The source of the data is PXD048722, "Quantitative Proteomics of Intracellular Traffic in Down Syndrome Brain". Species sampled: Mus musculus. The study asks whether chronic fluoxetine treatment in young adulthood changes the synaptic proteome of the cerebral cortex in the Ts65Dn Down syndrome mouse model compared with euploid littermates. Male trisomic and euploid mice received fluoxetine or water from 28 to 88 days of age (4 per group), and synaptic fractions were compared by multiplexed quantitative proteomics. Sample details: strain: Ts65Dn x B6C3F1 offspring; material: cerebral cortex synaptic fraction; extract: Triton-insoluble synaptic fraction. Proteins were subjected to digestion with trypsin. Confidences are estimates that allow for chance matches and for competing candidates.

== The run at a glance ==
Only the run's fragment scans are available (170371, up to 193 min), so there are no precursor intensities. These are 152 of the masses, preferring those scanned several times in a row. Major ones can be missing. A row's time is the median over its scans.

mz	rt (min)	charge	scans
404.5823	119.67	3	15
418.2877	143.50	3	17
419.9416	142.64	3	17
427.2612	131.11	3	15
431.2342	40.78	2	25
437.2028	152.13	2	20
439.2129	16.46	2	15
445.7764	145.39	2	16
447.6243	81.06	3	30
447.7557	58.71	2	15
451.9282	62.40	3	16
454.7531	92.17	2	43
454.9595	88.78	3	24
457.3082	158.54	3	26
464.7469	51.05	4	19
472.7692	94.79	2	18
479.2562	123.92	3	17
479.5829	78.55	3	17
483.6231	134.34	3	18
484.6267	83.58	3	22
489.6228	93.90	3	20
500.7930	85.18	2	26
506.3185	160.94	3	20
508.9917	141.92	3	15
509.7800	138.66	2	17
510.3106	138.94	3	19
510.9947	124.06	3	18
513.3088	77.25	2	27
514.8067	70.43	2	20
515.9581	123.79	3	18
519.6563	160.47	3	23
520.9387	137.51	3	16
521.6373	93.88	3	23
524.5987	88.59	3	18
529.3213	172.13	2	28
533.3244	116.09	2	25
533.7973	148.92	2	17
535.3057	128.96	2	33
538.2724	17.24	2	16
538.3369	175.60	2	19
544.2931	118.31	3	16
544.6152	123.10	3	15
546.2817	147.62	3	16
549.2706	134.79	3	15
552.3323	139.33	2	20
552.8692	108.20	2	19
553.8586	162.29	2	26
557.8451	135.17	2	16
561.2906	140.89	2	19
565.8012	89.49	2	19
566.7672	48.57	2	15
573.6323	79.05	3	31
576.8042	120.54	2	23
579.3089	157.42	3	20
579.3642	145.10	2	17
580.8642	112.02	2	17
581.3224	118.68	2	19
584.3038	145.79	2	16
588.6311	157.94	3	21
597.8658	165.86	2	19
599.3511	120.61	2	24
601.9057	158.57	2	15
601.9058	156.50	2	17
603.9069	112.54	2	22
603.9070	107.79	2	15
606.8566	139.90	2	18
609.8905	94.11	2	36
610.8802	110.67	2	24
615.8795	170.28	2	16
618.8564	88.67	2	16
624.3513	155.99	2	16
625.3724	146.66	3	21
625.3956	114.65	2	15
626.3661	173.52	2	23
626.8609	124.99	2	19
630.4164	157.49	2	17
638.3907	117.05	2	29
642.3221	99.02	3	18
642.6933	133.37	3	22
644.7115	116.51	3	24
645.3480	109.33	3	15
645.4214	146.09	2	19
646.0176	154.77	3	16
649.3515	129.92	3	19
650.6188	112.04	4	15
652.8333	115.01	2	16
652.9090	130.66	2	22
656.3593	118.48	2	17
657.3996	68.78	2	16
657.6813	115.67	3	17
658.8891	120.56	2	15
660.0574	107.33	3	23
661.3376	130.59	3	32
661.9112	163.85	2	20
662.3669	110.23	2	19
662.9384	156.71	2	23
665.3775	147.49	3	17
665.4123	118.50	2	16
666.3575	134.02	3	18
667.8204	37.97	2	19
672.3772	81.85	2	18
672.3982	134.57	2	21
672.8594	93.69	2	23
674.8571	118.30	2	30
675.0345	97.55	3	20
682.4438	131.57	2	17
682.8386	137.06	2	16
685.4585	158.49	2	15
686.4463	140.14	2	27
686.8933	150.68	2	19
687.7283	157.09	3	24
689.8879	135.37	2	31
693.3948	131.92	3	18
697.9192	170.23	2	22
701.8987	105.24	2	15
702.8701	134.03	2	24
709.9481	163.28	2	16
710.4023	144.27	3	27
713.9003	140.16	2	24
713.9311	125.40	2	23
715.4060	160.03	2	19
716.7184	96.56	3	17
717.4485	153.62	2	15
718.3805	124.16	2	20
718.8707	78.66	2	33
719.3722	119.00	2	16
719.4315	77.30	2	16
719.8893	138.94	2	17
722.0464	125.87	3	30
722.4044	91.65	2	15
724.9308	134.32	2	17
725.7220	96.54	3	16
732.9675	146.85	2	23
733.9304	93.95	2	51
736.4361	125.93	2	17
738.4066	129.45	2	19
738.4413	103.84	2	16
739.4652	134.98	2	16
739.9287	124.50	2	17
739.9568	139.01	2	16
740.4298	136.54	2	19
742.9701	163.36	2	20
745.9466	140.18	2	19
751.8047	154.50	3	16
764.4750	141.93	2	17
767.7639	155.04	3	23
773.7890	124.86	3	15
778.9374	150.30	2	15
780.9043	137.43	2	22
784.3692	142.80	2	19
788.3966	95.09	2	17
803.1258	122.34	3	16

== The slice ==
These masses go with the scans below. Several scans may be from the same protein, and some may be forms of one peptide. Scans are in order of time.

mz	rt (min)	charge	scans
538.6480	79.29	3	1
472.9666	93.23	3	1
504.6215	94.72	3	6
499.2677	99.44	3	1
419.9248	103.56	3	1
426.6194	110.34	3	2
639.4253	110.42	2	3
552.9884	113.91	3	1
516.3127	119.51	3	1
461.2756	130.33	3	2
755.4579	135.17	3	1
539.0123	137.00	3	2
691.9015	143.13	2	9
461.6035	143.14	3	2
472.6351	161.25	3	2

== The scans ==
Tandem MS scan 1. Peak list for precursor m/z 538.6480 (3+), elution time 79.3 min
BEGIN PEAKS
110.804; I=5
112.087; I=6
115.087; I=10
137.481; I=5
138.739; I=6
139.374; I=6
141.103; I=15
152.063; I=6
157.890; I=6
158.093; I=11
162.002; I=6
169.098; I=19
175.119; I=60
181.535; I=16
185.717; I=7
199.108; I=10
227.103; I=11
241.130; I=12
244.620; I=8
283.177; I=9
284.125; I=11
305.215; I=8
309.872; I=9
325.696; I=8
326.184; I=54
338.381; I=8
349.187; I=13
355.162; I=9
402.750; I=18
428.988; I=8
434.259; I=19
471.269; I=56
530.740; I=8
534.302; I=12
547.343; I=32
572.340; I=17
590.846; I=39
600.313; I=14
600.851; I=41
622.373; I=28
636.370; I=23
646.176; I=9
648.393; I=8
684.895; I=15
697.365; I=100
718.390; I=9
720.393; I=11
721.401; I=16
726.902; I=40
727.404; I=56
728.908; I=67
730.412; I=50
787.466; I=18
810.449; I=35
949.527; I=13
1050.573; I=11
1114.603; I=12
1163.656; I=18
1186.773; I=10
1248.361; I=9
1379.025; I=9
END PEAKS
Possible peptides:
1. (+304.21)-ELTRLPEGAPAR [99%]
From: Kelch repeat and BTB domain-containing protein 11 (Kbtbd11, Q8BNW9)
Assigned peaks:
y1: 175.119
y5: 471.269
y6: 600.313
y7: 697.365
y7^2+: 349.187
y8: 810.449
y10^2+: 534.302
y11^2+: 590.846
b1: 434.259
b2: 547.343
b3: 648.393
b4^2+: 402.750
b7^2+: 572.340
b8^2+: 600.851
b9^2+: 636.370
b10^2+: 684.895
y1-NH3: 158.093
y3-NH3: 326.184
y9-NH3: 949.527
y10-NH3: 1050.573
y11-NH3: 1163.656
b4-NH3: 787.466
AP-CO internal: 141.103
AP internal: 169.098
PE-CO internal: 199.108
PE internal: 227.103
PEG internal: 284.125
PEGA internal: 355.162
imm(R-NH3): 112.087
cleaved tag: 305.215

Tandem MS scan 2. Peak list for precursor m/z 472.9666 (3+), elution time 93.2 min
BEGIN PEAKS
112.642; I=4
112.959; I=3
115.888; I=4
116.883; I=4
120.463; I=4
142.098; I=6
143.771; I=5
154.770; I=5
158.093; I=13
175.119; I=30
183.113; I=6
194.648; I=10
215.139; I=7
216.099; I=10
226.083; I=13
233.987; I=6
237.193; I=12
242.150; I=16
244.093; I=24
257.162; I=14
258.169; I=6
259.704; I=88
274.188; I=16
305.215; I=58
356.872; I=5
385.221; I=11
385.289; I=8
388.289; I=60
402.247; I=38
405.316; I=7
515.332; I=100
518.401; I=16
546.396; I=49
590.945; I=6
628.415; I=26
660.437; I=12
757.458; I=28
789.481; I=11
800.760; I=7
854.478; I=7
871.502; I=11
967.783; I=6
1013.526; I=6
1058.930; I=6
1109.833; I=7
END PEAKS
Possible peptides:
1. K(+304.21)LNEILQVR [95%]
From: Eukaryotic translation initiation factor 3 subunit C (Eif3c, Q8R1B4)
Assigned peaks:
y1: 175.119
y2: 274.188
y3: 402.247
y4: 515.332
y4^2+: 258.169
y5: 628.415
y6: 757.458
y7: 871.502
b2: 546.396
b3: 660.437
b4: 789.481
y1-NH3: 158.093
y2-NH3: 257.162
y3-NH3: 385.221
y7-NH3: 854.478
a1: 405.316
a2: 518.401
NE-CO internal: 216.099
NE-H2O internal: 226.083
LQ internal: 242.150
NE internal: 244.093
cleaved tag: 305.215

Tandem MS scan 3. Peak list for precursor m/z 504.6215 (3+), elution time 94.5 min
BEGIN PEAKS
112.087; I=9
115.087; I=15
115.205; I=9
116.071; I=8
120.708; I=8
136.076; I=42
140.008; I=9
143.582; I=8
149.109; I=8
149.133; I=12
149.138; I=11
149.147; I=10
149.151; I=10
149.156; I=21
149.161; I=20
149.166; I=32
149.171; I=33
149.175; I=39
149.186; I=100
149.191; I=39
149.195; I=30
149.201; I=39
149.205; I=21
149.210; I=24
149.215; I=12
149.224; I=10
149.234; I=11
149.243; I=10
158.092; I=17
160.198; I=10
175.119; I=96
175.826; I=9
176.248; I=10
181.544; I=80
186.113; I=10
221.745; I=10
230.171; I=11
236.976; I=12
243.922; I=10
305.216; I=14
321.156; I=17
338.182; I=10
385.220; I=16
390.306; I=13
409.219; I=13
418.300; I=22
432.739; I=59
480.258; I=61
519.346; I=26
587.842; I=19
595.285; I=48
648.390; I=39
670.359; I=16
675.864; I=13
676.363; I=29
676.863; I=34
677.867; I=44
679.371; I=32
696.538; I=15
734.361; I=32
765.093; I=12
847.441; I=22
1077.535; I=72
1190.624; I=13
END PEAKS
Possible peptides:
1. (+304.21)-LTELRDAAYR [99%]
From: Kelch repeat and BTB domain-containing protein 11 (Kbtbd11, Q8BNW9)
Assigned peaks:
y1: 175.119
y2: 338.182
y3: 409.219
y4: 480.258
y5: 595.285
y7^2+: 432.739
b1: 418.300
b2: 519.346
b3: 648.390
b8^2+: 587.842
y1-NH3: 158.092
y2-NH3: 321.156
y6-NH3: 734.361
y7-NH3: 847.441
y9-NH3: 1077.535
a1: 390.306
LRD internal: 385.220
imm(R-NH3): 112.087
imm(Y): 136.076
cleaved tag: 305.216

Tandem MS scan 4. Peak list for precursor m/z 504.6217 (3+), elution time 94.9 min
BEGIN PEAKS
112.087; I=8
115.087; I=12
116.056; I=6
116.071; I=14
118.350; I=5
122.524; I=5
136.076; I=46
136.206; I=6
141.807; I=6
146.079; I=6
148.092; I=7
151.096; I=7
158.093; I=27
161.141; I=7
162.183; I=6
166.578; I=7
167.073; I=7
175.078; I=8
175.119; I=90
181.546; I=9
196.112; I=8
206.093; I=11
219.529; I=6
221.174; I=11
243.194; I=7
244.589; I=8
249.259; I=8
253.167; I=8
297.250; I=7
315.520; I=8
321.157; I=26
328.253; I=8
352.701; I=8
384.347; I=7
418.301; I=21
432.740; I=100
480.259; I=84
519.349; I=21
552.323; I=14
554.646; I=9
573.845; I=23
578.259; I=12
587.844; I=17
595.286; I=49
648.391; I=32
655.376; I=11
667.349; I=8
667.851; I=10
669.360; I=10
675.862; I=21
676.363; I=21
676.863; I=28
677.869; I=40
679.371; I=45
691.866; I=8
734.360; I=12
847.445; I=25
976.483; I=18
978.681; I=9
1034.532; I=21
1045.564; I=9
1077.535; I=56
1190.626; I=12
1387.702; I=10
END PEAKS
Same precursor as scan 3 and at about the same time. Shared peaks include scan 3's b1, b2, b3, b8^2+, y1, y4, y5 and y7^2+.
Possible peptides:
1. (+304.21)-LTELRDAAYR [99%]
From: Kelch repeat and BTB domain-containing protein 11 (Kbtbd11, Q8BNW9)
Assigned peaks:
y1: 175.119
y4: 480.259
y5: 595.286
y7^2+: 432.740
b1: 418.301
b2: 519.349
b3: 648.391
b7^2+: 552.323
b8^2+: 587.844
y1-NH3: 158.093
y2-NH3: 321.157
y5-NH3: 578.259
y6-NH3: 734.360
y7-NH3: 847.445
y8-NH3: 976.483
y9-NH3: 1077.535
imm(R-NH3): 112.087
imm(Y): 136.076

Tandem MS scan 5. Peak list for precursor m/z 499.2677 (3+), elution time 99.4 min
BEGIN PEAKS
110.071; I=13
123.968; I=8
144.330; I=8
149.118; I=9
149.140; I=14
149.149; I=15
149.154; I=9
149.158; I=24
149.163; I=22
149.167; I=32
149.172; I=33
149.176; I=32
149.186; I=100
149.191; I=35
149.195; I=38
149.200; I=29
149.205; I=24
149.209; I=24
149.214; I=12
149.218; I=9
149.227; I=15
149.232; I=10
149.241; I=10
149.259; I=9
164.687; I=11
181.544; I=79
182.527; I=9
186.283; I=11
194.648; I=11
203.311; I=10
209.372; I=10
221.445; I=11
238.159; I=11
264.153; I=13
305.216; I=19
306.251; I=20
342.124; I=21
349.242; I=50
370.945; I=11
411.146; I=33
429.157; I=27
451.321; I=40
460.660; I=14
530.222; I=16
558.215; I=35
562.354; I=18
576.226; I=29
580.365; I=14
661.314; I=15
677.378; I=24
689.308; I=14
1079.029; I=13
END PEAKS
Possible peptides:
1. TCHSFIINEK(+304.21) [99%]
From: Eukaryotic translation initiation factor 3 subunit C (Eif3c, Q8R1B4)
Assigned peaks:
y1: 451.321
y2: 580.365
b3: 342.124
b4: 429.157
b5: 576.226
b6: 689.308
y2-H2O: 562.354
y3-NH3: 677.378
b4-H2O: 411.146
b5-H2O: 558.215
a6: 661.314
imm(H): 110.071
cleaved tag: 305.216

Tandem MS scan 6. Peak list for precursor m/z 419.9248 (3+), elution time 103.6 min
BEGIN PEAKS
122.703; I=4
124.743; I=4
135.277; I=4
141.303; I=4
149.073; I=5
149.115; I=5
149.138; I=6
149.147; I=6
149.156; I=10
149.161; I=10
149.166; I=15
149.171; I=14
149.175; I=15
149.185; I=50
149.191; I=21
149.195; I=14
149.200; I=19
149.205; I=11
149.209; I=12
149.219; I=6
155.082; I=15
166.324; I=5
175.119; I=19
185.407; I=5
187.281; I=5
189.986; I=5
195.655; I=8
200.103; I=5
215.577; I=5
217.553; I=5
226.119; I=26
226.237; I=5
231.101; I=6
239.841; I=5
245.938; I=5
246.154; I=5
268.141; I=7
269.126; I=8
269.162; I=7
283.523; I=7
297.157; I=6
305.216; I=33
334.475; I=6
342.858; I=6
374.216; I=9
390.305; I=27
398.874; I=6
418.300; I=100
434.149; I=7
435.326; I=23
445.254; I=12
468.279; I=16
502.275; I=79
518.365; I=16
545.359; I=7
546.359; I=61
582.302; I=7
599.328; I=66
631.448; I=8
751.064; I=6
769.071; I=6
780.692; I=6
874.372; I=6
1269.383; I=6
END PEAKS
Possible peptides:
1. (+304.21)-LQLPGAAQR [99%]
From: Kelch repeat and BTB domain-containing protein 11 (Kbtbd11, Q8BNW9)
Assigned peaks:
y1: 175.119
y3: 374.216
y4: 445.254
y5: 502.275
y6: 599.328
b1: 418.300
b2: 546.359
y6-NH3: 582.302
a1: 390.305
a2: 518.365
a3: 631.448
PG internal: 155.082
AQ internal: 200.103
PGA internal: 226.119
PGAA internal: 297.157
cleaved tag: 305.216

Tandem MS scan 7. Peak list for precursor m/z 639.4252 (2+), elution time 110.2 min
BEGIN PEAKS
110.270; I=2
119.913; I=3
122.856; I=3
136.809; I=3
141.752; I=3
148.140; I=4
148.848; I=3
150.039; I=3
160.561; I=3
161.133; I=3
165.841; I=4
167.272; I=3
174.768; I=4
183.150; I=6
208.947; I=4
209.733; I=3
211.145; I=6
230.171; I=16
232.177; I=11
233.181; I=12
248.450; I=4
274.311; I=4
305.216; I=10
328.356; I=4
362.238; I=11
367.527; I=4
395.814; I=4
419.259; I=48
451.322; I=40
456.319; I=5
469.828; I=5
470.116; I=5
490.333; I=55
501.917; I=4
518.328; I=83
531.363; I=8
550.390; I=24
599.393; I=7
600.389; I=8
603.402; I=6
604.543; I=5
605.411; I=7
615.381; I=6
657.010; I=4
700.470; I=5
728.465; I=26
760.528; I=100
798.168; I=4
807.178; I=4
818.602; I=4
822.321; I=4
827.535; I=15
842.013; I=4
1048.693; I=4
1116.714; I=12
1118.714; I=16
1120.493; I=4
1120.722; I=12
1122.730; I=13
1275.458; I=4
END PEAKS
Possible peptides:
1. (+304.21)-GGVPLVK(+304.21) [99%]
From: Eukaryotic translation initiation factor 3 subunit C (Eif3c, Q8R1B4)
Assigned peaks:
y1: 451.322
y2: 550.390
y4: 760.528
b1: 362.238
b2: 419.259
b3: 518.328
b4: 615.381
b5: 728.465
b6: 827.535
a3: 490.333
a5: 700.470
PL-CO internal: 183.150
PL internal: 211.145
cleaved tag: 305.216

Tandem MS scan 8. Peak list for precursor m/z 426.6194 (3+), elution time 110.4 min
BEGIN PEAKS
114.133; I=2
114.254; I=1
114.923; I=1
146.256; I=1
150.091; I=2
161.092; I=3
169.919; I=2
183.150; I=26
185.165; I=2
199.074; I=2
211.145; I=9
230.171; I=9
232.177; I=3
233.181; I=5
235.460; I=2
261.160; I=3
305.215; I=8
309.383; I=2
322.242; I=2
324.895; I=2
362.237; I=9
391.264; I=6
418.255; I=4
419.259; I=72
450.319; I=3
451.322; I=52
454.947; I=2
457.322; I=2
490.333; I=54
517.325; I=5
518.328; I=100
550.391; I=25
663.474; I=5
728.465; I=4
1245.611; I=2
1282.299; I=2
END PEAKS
Same neutral mass as scan 7, in a different charge state and at about the same time. Recurring here: scan 7's b1, b2, b3, b5, y1 and y2.
Possible peptides:
1. (+304.21)-GGVPLVK(+304.21) [99%]
From: Eukaryotic translation initiation factor 3 subunit C (Eif3c, Q8R1B4)
Assigned peaks:
y1: 451.322
y2: 550.391
y3: 663.474
b1: 362.237
b2: 419.259
b3: 518.328
b5: 728.465
a2: 391.264
a3: 490.333
PL-CO internal: 183.150
PL internal: 211.145
cleaved tag: 305.215

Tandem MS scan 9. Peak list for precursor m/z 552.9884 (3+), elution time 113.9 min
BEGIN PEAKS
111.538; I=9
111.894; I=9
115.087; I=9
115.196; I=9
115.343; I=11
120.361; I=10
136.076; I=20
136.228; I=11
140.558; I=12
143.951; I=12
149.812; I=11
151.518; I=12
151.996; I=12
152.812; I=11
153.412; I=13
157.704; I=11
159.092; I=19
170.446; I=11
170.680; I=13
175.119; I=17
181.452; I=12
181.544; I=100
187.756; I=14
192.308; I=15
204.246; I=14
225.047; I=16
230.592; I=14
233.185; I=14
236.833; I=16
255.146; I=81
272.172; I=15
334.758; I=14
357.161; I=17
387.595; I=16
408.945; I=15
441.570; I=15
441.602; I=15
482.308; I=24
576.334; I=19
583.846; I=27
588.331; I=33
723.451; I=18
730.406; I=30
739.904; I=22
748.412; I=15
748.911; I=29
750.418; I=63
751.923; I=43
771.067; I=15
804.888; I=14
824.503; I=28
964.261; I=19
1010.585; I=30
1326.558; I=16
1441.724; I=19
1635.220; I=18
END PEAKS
Possible peptides:
1. (+304.21)-ADRWTAVAPLPR [99%]
From: Kelch repeat and BTB domain-containing protein 11 (Kbtbd11, Q8BNW9)
Assigned peaks:
y1: 175.119
y2: 272.172
y4: 482.308
y7: 723.451
y8: 824.503
y9: 1010.585
y10^2+: 583.846
b8^2+: 588.331
y2-NH3: 255.146
imm(W): 159.092

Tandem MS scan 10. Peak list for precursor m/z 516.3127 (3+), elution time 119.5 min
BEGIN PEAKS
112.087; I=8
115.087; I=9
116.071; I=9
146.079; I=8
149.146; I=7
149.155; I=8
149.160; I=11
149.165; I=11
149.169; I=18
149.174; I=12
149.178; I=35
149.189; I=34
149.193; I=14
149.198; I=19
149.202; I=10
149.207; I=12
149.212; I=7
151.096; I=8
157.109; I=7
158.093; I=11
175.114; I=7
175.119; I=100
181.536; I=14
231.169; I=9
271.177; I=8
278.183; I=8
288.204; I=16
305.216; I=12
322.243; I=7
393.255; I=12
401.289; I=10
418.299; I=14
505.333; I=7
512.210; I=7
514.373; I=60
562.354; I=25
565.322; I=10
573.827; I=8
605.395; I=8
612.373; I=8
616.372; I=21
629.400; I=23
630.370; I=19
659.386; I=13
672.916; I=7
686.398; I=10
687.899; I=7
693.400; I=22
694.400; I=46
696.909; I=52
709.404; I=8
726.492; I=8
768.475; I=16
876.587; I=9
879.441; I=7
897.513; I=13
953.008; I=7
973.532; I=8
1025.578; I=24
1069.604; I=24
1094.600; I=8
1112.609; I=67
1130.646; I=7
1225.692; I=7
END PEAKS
Possible peptides:
1. (+304.21)-LSGAERDLLLR [99%]
From: Kelch repeat and BTB domain-containing protein 11 (Kbtbd11, Q8BNW9)
Assigned peaks:
y1: 175.119
y2: 288.204
y3: 401.289
y4: 514.373
y5: 629.400
y6^2+: 393.255
y10^2+: 565.322
b1: 418.299
b2: 505.333
b3: 562.354
b8^2+: 573.827
b9^2+: 630.370
y1-H2O: 157.109
y1-NH3: 158.093
y2-NH3: 271.177
y5-NH3: 612.373
y6-NH3: 768.475
y7-NH3: 897.513
y9-NH3: 1025.578
y10-NH3: 1112.609
imm(R-NH3): 112.087
cleaved tag: 305.216

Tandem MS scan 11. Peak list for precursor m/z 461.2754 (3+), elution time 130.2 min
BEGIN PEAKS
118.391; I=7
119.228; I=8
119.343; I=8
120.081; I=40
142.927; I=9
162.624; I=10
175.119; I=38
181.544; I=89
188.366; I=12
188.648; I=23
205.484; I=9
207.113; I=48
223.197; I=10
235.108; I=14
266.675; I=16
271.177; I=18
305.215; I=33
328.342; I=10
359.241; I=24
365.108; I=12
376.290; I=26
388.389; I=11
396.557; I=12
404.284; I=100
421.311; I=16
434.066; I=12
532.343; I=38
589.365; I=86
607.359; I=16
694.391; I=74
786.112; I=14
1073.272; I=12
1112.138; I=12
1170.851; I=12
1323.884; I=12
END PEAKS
Possible peptides:
1. (+304.21)-VQGVSFTALR [99%]
From: Kelch repeat and BTB domain-containing protein 11 (Kbtbd11, Q8BNW9)
Assigned peaks:
y1: 175.119
y3: 359.241
y5: 607.359
y6: 694.391
b1: 404.284
b2: 532.343
b3: 589.365
y2-NH3: 271.177
a1: 376.290
SF-CO internal: 207.113
SF internal: 235.108
imm(F): 120.081
cleaved tag: 305.215

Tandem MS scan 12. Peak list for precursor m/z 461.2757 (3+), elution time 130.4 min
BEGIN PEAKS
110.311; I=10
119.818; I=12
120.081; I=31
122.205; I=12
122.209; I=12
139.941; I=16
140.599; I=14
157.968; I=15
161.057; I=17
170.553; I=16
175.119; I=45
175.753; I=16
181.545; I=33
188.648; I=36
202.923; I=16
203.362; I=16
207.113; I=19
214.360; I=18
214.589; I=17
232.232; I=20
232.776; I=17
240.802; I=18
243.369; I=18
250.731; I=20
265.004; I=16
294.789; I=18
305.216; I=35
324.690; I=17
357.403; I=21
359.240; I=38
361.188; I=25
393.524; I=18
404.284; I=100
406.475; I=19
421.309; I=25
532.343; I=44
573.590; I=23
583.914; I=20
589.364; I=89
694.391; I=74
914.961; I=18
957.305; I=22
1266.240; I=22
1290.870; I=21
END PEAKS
The same precursor as scan 11 and at about the same time. Recurring here: that scan's b1, b2, b3, y1, y3 and y6.
Possible peptides:
1. (+304.21)-VQGVSFTALR [98%]
From: Kelch repeat and BTB domain-containing protein 11 (Kbtbd11, Q8BNW9)
Assigned peaks:
y1: 175.119
y3: 359.240
y6: 694.391
b1: 404.284
b2: 532.343
b3: 589.364
imm(F): 120.081
cleaved tag: 305.216

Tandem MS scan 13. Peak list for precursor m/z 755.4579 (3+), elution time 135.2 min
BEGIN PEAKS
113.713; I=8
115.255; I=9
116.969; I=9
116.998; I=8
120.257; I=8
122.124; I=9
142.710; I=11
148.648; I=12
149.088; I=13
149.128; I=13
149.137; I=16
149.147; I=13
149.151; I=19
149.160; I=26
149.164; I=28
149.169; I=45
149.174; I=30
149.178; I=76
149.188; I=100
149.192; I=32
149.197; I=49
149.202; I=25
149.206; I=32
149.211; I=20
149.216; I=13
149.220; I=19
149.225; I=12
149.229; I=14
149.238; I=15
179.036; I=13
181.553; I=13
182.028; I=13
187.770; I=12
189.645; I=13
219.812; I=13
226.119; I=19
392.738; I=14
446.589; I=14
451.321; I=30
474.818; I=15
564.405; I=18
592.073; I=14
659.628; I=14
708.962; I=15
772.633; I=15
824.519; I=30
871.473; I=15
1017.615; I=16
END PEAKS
Possible peptides: unidentified

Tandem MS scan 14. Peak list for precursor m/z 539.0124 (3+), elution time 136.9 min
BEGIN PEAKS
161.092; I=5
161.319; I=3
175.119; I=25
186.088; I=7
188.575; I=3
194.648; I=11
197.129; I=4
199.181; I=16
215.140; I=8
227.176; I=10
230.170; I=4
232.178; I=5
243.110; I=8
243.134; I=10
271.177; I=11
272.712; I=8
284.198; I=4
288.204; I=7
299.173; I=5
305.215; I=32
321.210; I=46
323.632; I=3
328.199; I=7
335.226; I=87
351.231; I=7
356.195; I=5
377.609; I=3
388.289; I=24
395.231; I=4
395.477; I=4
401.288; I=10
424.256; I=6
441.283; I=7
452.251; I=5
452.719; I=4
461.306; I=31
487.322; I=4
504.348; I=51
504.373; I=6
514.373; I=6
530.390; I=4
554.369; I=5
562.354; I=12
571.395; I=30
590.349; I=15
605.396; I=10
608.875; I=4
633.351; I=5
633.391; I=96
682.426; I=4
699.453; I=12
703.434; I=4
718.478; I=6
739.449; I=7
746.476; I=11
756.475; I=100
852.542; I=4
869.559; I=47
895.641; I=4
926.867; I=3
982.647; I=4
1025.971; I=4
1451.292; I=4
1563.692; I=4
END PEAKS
Possible peptides:
1. AK(+304.21)ELLGQGLLLR [99%]
From: Eukaryotic translation initiation factor 3 subunit C (Eif3c, Q8R1B4)
Assigned peaks:
y1: 175.119
y2: 288.204
y3: 401.288
y4: 514.373
y5: 571.395
y6: 699.453
y7: 756.475
y8: 869.559
y9: 982.647
b2: 504.348
b3: 633.391
b4: 746.476
y2-NH3: 271.177
y5-NH3: 554.369
y6-NH3: 682.426
y7-NH3: 739.449
b2-NH3: 487.322
a3: 605.396
a4: 718.478
GQ internal: 186.088
LL-CO internal: 199.181
EL-CO internal: 215.140
LL internal: 227.176
GQG internal: 243.110
EL internal: 243.134
LLG internal: 284.198
LGQ internal: 299.173
LGQG internal: 356.195
K(+304.21)E internal: 562.354
cleaved tag: 305.215

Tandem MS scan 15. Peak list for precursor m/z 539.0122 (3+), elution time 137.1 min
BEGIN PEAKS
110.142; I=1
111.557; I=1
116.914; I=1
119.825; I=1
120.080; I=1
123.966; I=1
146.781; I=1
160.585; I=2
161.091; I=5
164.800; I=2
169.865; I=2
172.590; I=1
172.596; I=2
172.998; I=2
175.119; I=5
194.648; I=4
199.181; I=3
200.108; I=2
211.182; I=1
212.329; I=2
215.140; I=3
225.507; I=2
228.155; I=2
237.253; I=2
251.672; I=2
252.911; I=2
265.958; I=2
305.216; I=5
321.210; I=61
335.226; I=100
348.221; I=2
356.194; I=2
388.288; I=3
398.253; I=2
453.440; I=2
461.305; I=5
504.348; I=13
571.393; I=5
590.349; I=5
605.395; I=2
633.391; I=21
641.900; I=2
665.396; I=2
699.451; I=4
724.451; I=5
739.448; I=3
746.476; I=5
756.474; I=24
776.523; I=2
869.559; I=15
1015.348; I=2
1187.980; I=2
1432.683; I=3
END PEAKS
The same precursor as scan 14 and at about the same time. The peaks in common include scan 14's b2, b3, b4, y1, y5, y6, y7 and y8.
Possible peptides:
1. AK(+304.21)ELLGQGLLLR [99%]
From: Eukaryotic translation initiation factor 3 subunit C (Eif3c, Q8R1B4)
Assigned peaks:
y1: 175.119
y5: 571.393
y6: 699.451
y7: 756.474
y8: 869.559
b2: 504.348
b3: 633.391
b4: 746.476
y7-NH3: 739.448
a3: 605.395
LGQG internal: 356.194
cleaved tag: 305.216

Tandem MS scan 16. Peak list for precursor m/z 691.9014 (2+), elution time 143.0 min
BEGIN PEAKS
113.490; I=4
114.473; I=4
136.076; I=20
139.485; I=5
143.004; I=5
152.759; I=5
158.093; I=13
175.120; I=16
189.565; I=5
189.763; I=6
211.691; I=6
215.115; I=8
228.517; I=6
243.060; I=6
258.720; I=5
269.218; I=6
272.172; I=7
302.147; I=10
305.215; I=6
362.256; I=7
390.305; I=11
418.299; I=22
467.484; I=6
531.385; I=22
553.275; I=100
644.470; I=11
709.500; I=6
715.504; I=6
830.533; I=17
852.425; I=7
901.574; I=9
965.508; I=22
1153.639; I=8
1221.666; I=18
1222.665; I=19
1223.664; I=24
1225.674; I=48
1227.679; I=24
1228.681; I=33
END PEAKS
Possible peptides:
1. (+304.21)-LLLADAYSGR [99%]
From: Kelch repeat and BTB domain-containing protein 11 (Kbtbd11, Q8BNW9)
Assigned peaks:
y1: 175.120
y5: 553.275
y8: 852.425
y9: 965.508
b1: 418.299
b2: 531.385
b3: 644.470
b4: 715.504
b5: 830.533
b6: 901.574
y1-NH3: 158.093
y2-NH3: 215.115
y3-NH3: 302.147
a1: 390.305
imm(Y): 136.076
cleaved tag: 305.215

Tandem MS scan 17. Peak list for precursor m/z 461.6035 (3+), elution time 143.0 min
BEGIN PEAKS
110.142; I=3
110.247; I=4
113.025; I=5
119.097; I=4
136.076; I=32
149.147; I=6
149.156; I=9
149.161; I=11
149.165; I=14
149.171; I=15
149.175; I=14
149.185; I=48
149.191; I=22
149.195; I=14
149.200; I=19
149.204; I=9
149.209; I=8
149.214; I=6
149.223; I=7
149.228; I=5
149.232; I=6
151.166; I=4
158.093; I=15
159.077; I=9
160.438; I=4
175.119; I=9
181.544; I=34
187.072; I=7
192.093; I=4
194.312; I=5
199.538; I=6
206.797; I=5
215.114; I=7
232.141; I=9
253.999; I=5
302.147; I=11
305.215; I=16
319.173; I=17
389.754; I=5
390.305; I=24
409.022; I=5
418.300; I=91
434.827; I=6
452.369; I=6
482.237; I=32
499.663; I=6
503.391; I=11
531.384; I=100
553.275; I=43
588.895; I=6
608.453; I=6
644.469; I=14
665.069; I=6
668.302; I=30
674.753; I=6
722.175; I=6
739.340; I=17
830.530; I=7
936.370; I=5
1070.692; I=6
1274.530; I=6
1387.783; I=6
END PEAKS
The same neutral mass as scan 16, at another charge and at about the same time. The peaks in common include that scan's b1, b2, b3, b5, y1 and y5.
Possible peptides:
1. (+304.21)-LLLADAYSGR [99%]
From: Kelch repeat and BTB domain-containing protein 11 (Kbtbd11, Q8BNW9)
Assigned peaks:
y1: 175.119
y2: 232.141
y3: 319.173
y4: 482.237
y5: 553.275
y6: 668.302
y7: 739.340
b1: 418.300
b2: 531.384
b3: 644.469
b5: 830.530
y1-NH3: 158.093
y2-NH3: 215.114
y3-NH3: 302.147
a1: 390.305
a2: 503.391
AD-CO internal: 159.077
AD internal: 187.072
imm(Y): 136.076
cleaved tag: 305.215

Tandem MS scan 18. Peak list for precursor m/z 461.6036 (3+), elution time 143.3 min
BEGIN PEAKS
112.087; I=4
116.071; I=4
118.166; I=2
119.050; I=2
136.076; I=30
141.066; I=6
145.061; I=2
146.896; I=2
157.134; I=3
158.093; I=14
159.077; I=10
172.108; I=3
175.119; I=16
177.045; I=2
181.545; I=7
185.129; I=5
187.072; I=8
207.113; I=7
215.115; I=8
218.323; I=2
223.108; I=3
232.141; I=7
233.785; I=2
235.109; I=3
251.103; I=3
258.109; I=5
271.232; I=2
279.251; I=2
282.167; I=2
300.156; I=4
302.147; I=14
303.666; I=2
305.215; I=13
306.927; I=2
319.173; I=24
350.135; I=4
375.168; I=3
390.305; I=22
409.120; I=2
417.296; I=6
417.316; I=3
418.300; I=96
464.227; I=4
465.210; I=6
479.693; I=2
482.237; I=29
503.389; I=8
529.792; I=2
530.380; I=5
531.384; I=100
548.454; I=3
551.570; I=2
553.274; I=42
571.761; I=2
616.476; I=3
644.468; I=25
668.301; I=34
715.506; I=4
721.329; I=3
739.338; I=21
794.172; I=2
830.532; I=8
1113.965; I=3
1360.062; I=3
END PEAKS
The same precursor as scan 17 and at about the same time. Shared peaks include scan 17's b5, y1, y2, y3, y4, y5, y6 and y7.
Possible peptides:
1. (+304.21)-LLLADAYSGR [99%]
From: Kelch repeat and BTB domain-containing protein 11 (Kbtbd11, Q8BNW9)
Assigned peaks:
y1: 175.119
y2: 232.141
y3: 319.173
y4: 482.237
y5: 553.274
y6: 668.301
y7: 739.338
b1: 418.300
b2: 531.384
b3: 644.468
b4: 715.506
b5: 830.532
y1-NH3: 158.093
y2-NH3: 215.115
y3-NH3: 302.147
y4-H2O: 464.227
y4-NH3: 465.210
y7-H2O: 721.329
a1: 390.305
a2: 503.389
a3: 616.476
SG internal: 145.061
LA-CO internal: 157.134
AD-CO internal: 159.077
LA internal: 185.129
AD internal: 187.072
AY-CO internal: 207.113
YS-CO internal: 223.108
AY internal: 235.109
YS internal: 251.103
ADA internal: 258.109
LAD internal: 300.156
DAY internal: 350.135
imm(R-NH3): 112.087
imm(Y): 136.076
cleaved tag: 305.215

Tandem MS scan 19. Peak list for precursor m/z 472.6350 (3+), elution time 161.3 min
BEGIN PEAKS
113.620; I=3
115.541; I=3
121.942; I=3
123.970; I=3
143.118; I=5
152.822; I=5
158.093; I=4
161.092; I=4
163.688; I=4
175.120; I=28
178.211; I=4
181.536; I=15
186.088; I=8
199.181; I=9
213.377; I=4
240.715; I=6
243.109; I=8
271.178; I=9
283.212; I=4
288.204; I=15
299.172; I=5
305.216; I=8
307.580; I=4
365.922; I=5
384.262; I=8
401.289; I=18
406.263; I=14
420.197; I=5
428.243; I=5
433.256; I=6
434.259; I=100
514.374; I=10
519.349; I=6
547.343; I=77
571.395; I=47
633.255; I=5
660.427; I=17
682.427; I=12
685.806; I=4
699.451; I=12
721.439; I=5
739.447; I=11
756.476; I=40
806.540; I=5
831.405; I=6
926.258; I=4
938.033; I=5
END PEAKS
Compared with scan 15, this peptide measures about 199.13 Da lighter. Recurring here: that scan's y1, y5, y6 and y7. Moved by the same mass: scan 15's b3 to 434.259 (b1 here), b4 to 547.343 (b2 here).
Possible peptides:
1. (+304.21)-ELLGQGLLLR [99%]
From: Eukaryotic translation initiation factor 3 subunit C (Eif3c, Q8R1B4)
Assigned peaks:
y1: 175.120
y2: 288.204
y3: 401.289
y4: 514.374
y5: 571.395
y6: 699.451
y7: 756.476
b1: 434.259
b2: 547.343
b3: 660.427
y1-NH3: 158.093
y2-NH3: 271.178
y3-NH3: 384.262
y6-NH3: 682.427
y7-NH3: 739.447
a1: 406.263
a2: 519.349
GQ internal: 186.088
GQG internal: 243.109
LGQ internal: 299.172
cleaved tag: 305.216

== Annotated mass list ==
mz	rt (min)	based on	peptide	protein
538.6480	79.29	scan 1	(+304.21)-ELTRLPEGAPAR	Kbtbd11
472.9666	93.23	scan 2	K(+304.21)LNEILQVR	Eif3c
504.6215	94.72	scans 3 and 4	(+304.21)-LTELRDAAYR	Kbtbd11
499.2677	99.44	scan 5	TCHSFIINEK(+304.21)	Eif3c
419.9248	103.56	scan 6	(+304.21)-LQLPGAAQR	Kbtbd11
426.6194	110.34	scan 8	(+304.21)-GGVPLVK(+304.21)	Eif3c
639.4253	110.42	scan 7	(+304.21)-GGVPLVK(+304.21)	Eif3c
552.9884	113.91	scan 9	(+304.21)-ADRWTAVAPLPR	Kbtbd11
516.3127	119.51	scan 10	(+304.21)-LSGAERDLLLR	Kbtbd11
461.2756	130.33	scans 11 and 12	(+304.21)-VQGVSFTALR	Kbtbd11
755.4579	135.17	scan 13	unknown	-
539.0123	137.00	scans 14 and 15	AK(+304.21)ELLGQGLLLR	Eif3c
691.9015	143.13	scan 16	(+304.21)-LLLADAYSGR	Kbtbd11
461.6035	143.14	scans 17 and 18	(+304.21)-LLLADAYSGR	Kbtbd11
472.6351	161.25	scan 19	(+304.21)-ELLGQGLLLR	Eif3c

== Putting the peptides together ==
- Scans 1, 3, 4, 6, 9, 10, 11, 12, 16, 17 and 18: 7 peptides of Kelch repeat and BTB domain-containing protein 11 (Kbtbd11, Q8BNW9). These scans cover residues 182-201, 220-228, 254-263, 282-292, 345-356 and 438-449 of its 633 residues.
- Scans 2, 5, 7, 8, 14, 15 and 19: 5 peptides of Eukaryotic translation initiation factor 3 subunit C (Eif3c, Q8R1B4). These scans cover residues 304-310, 330-338, 640-651 and 749-758 of its 911 residues.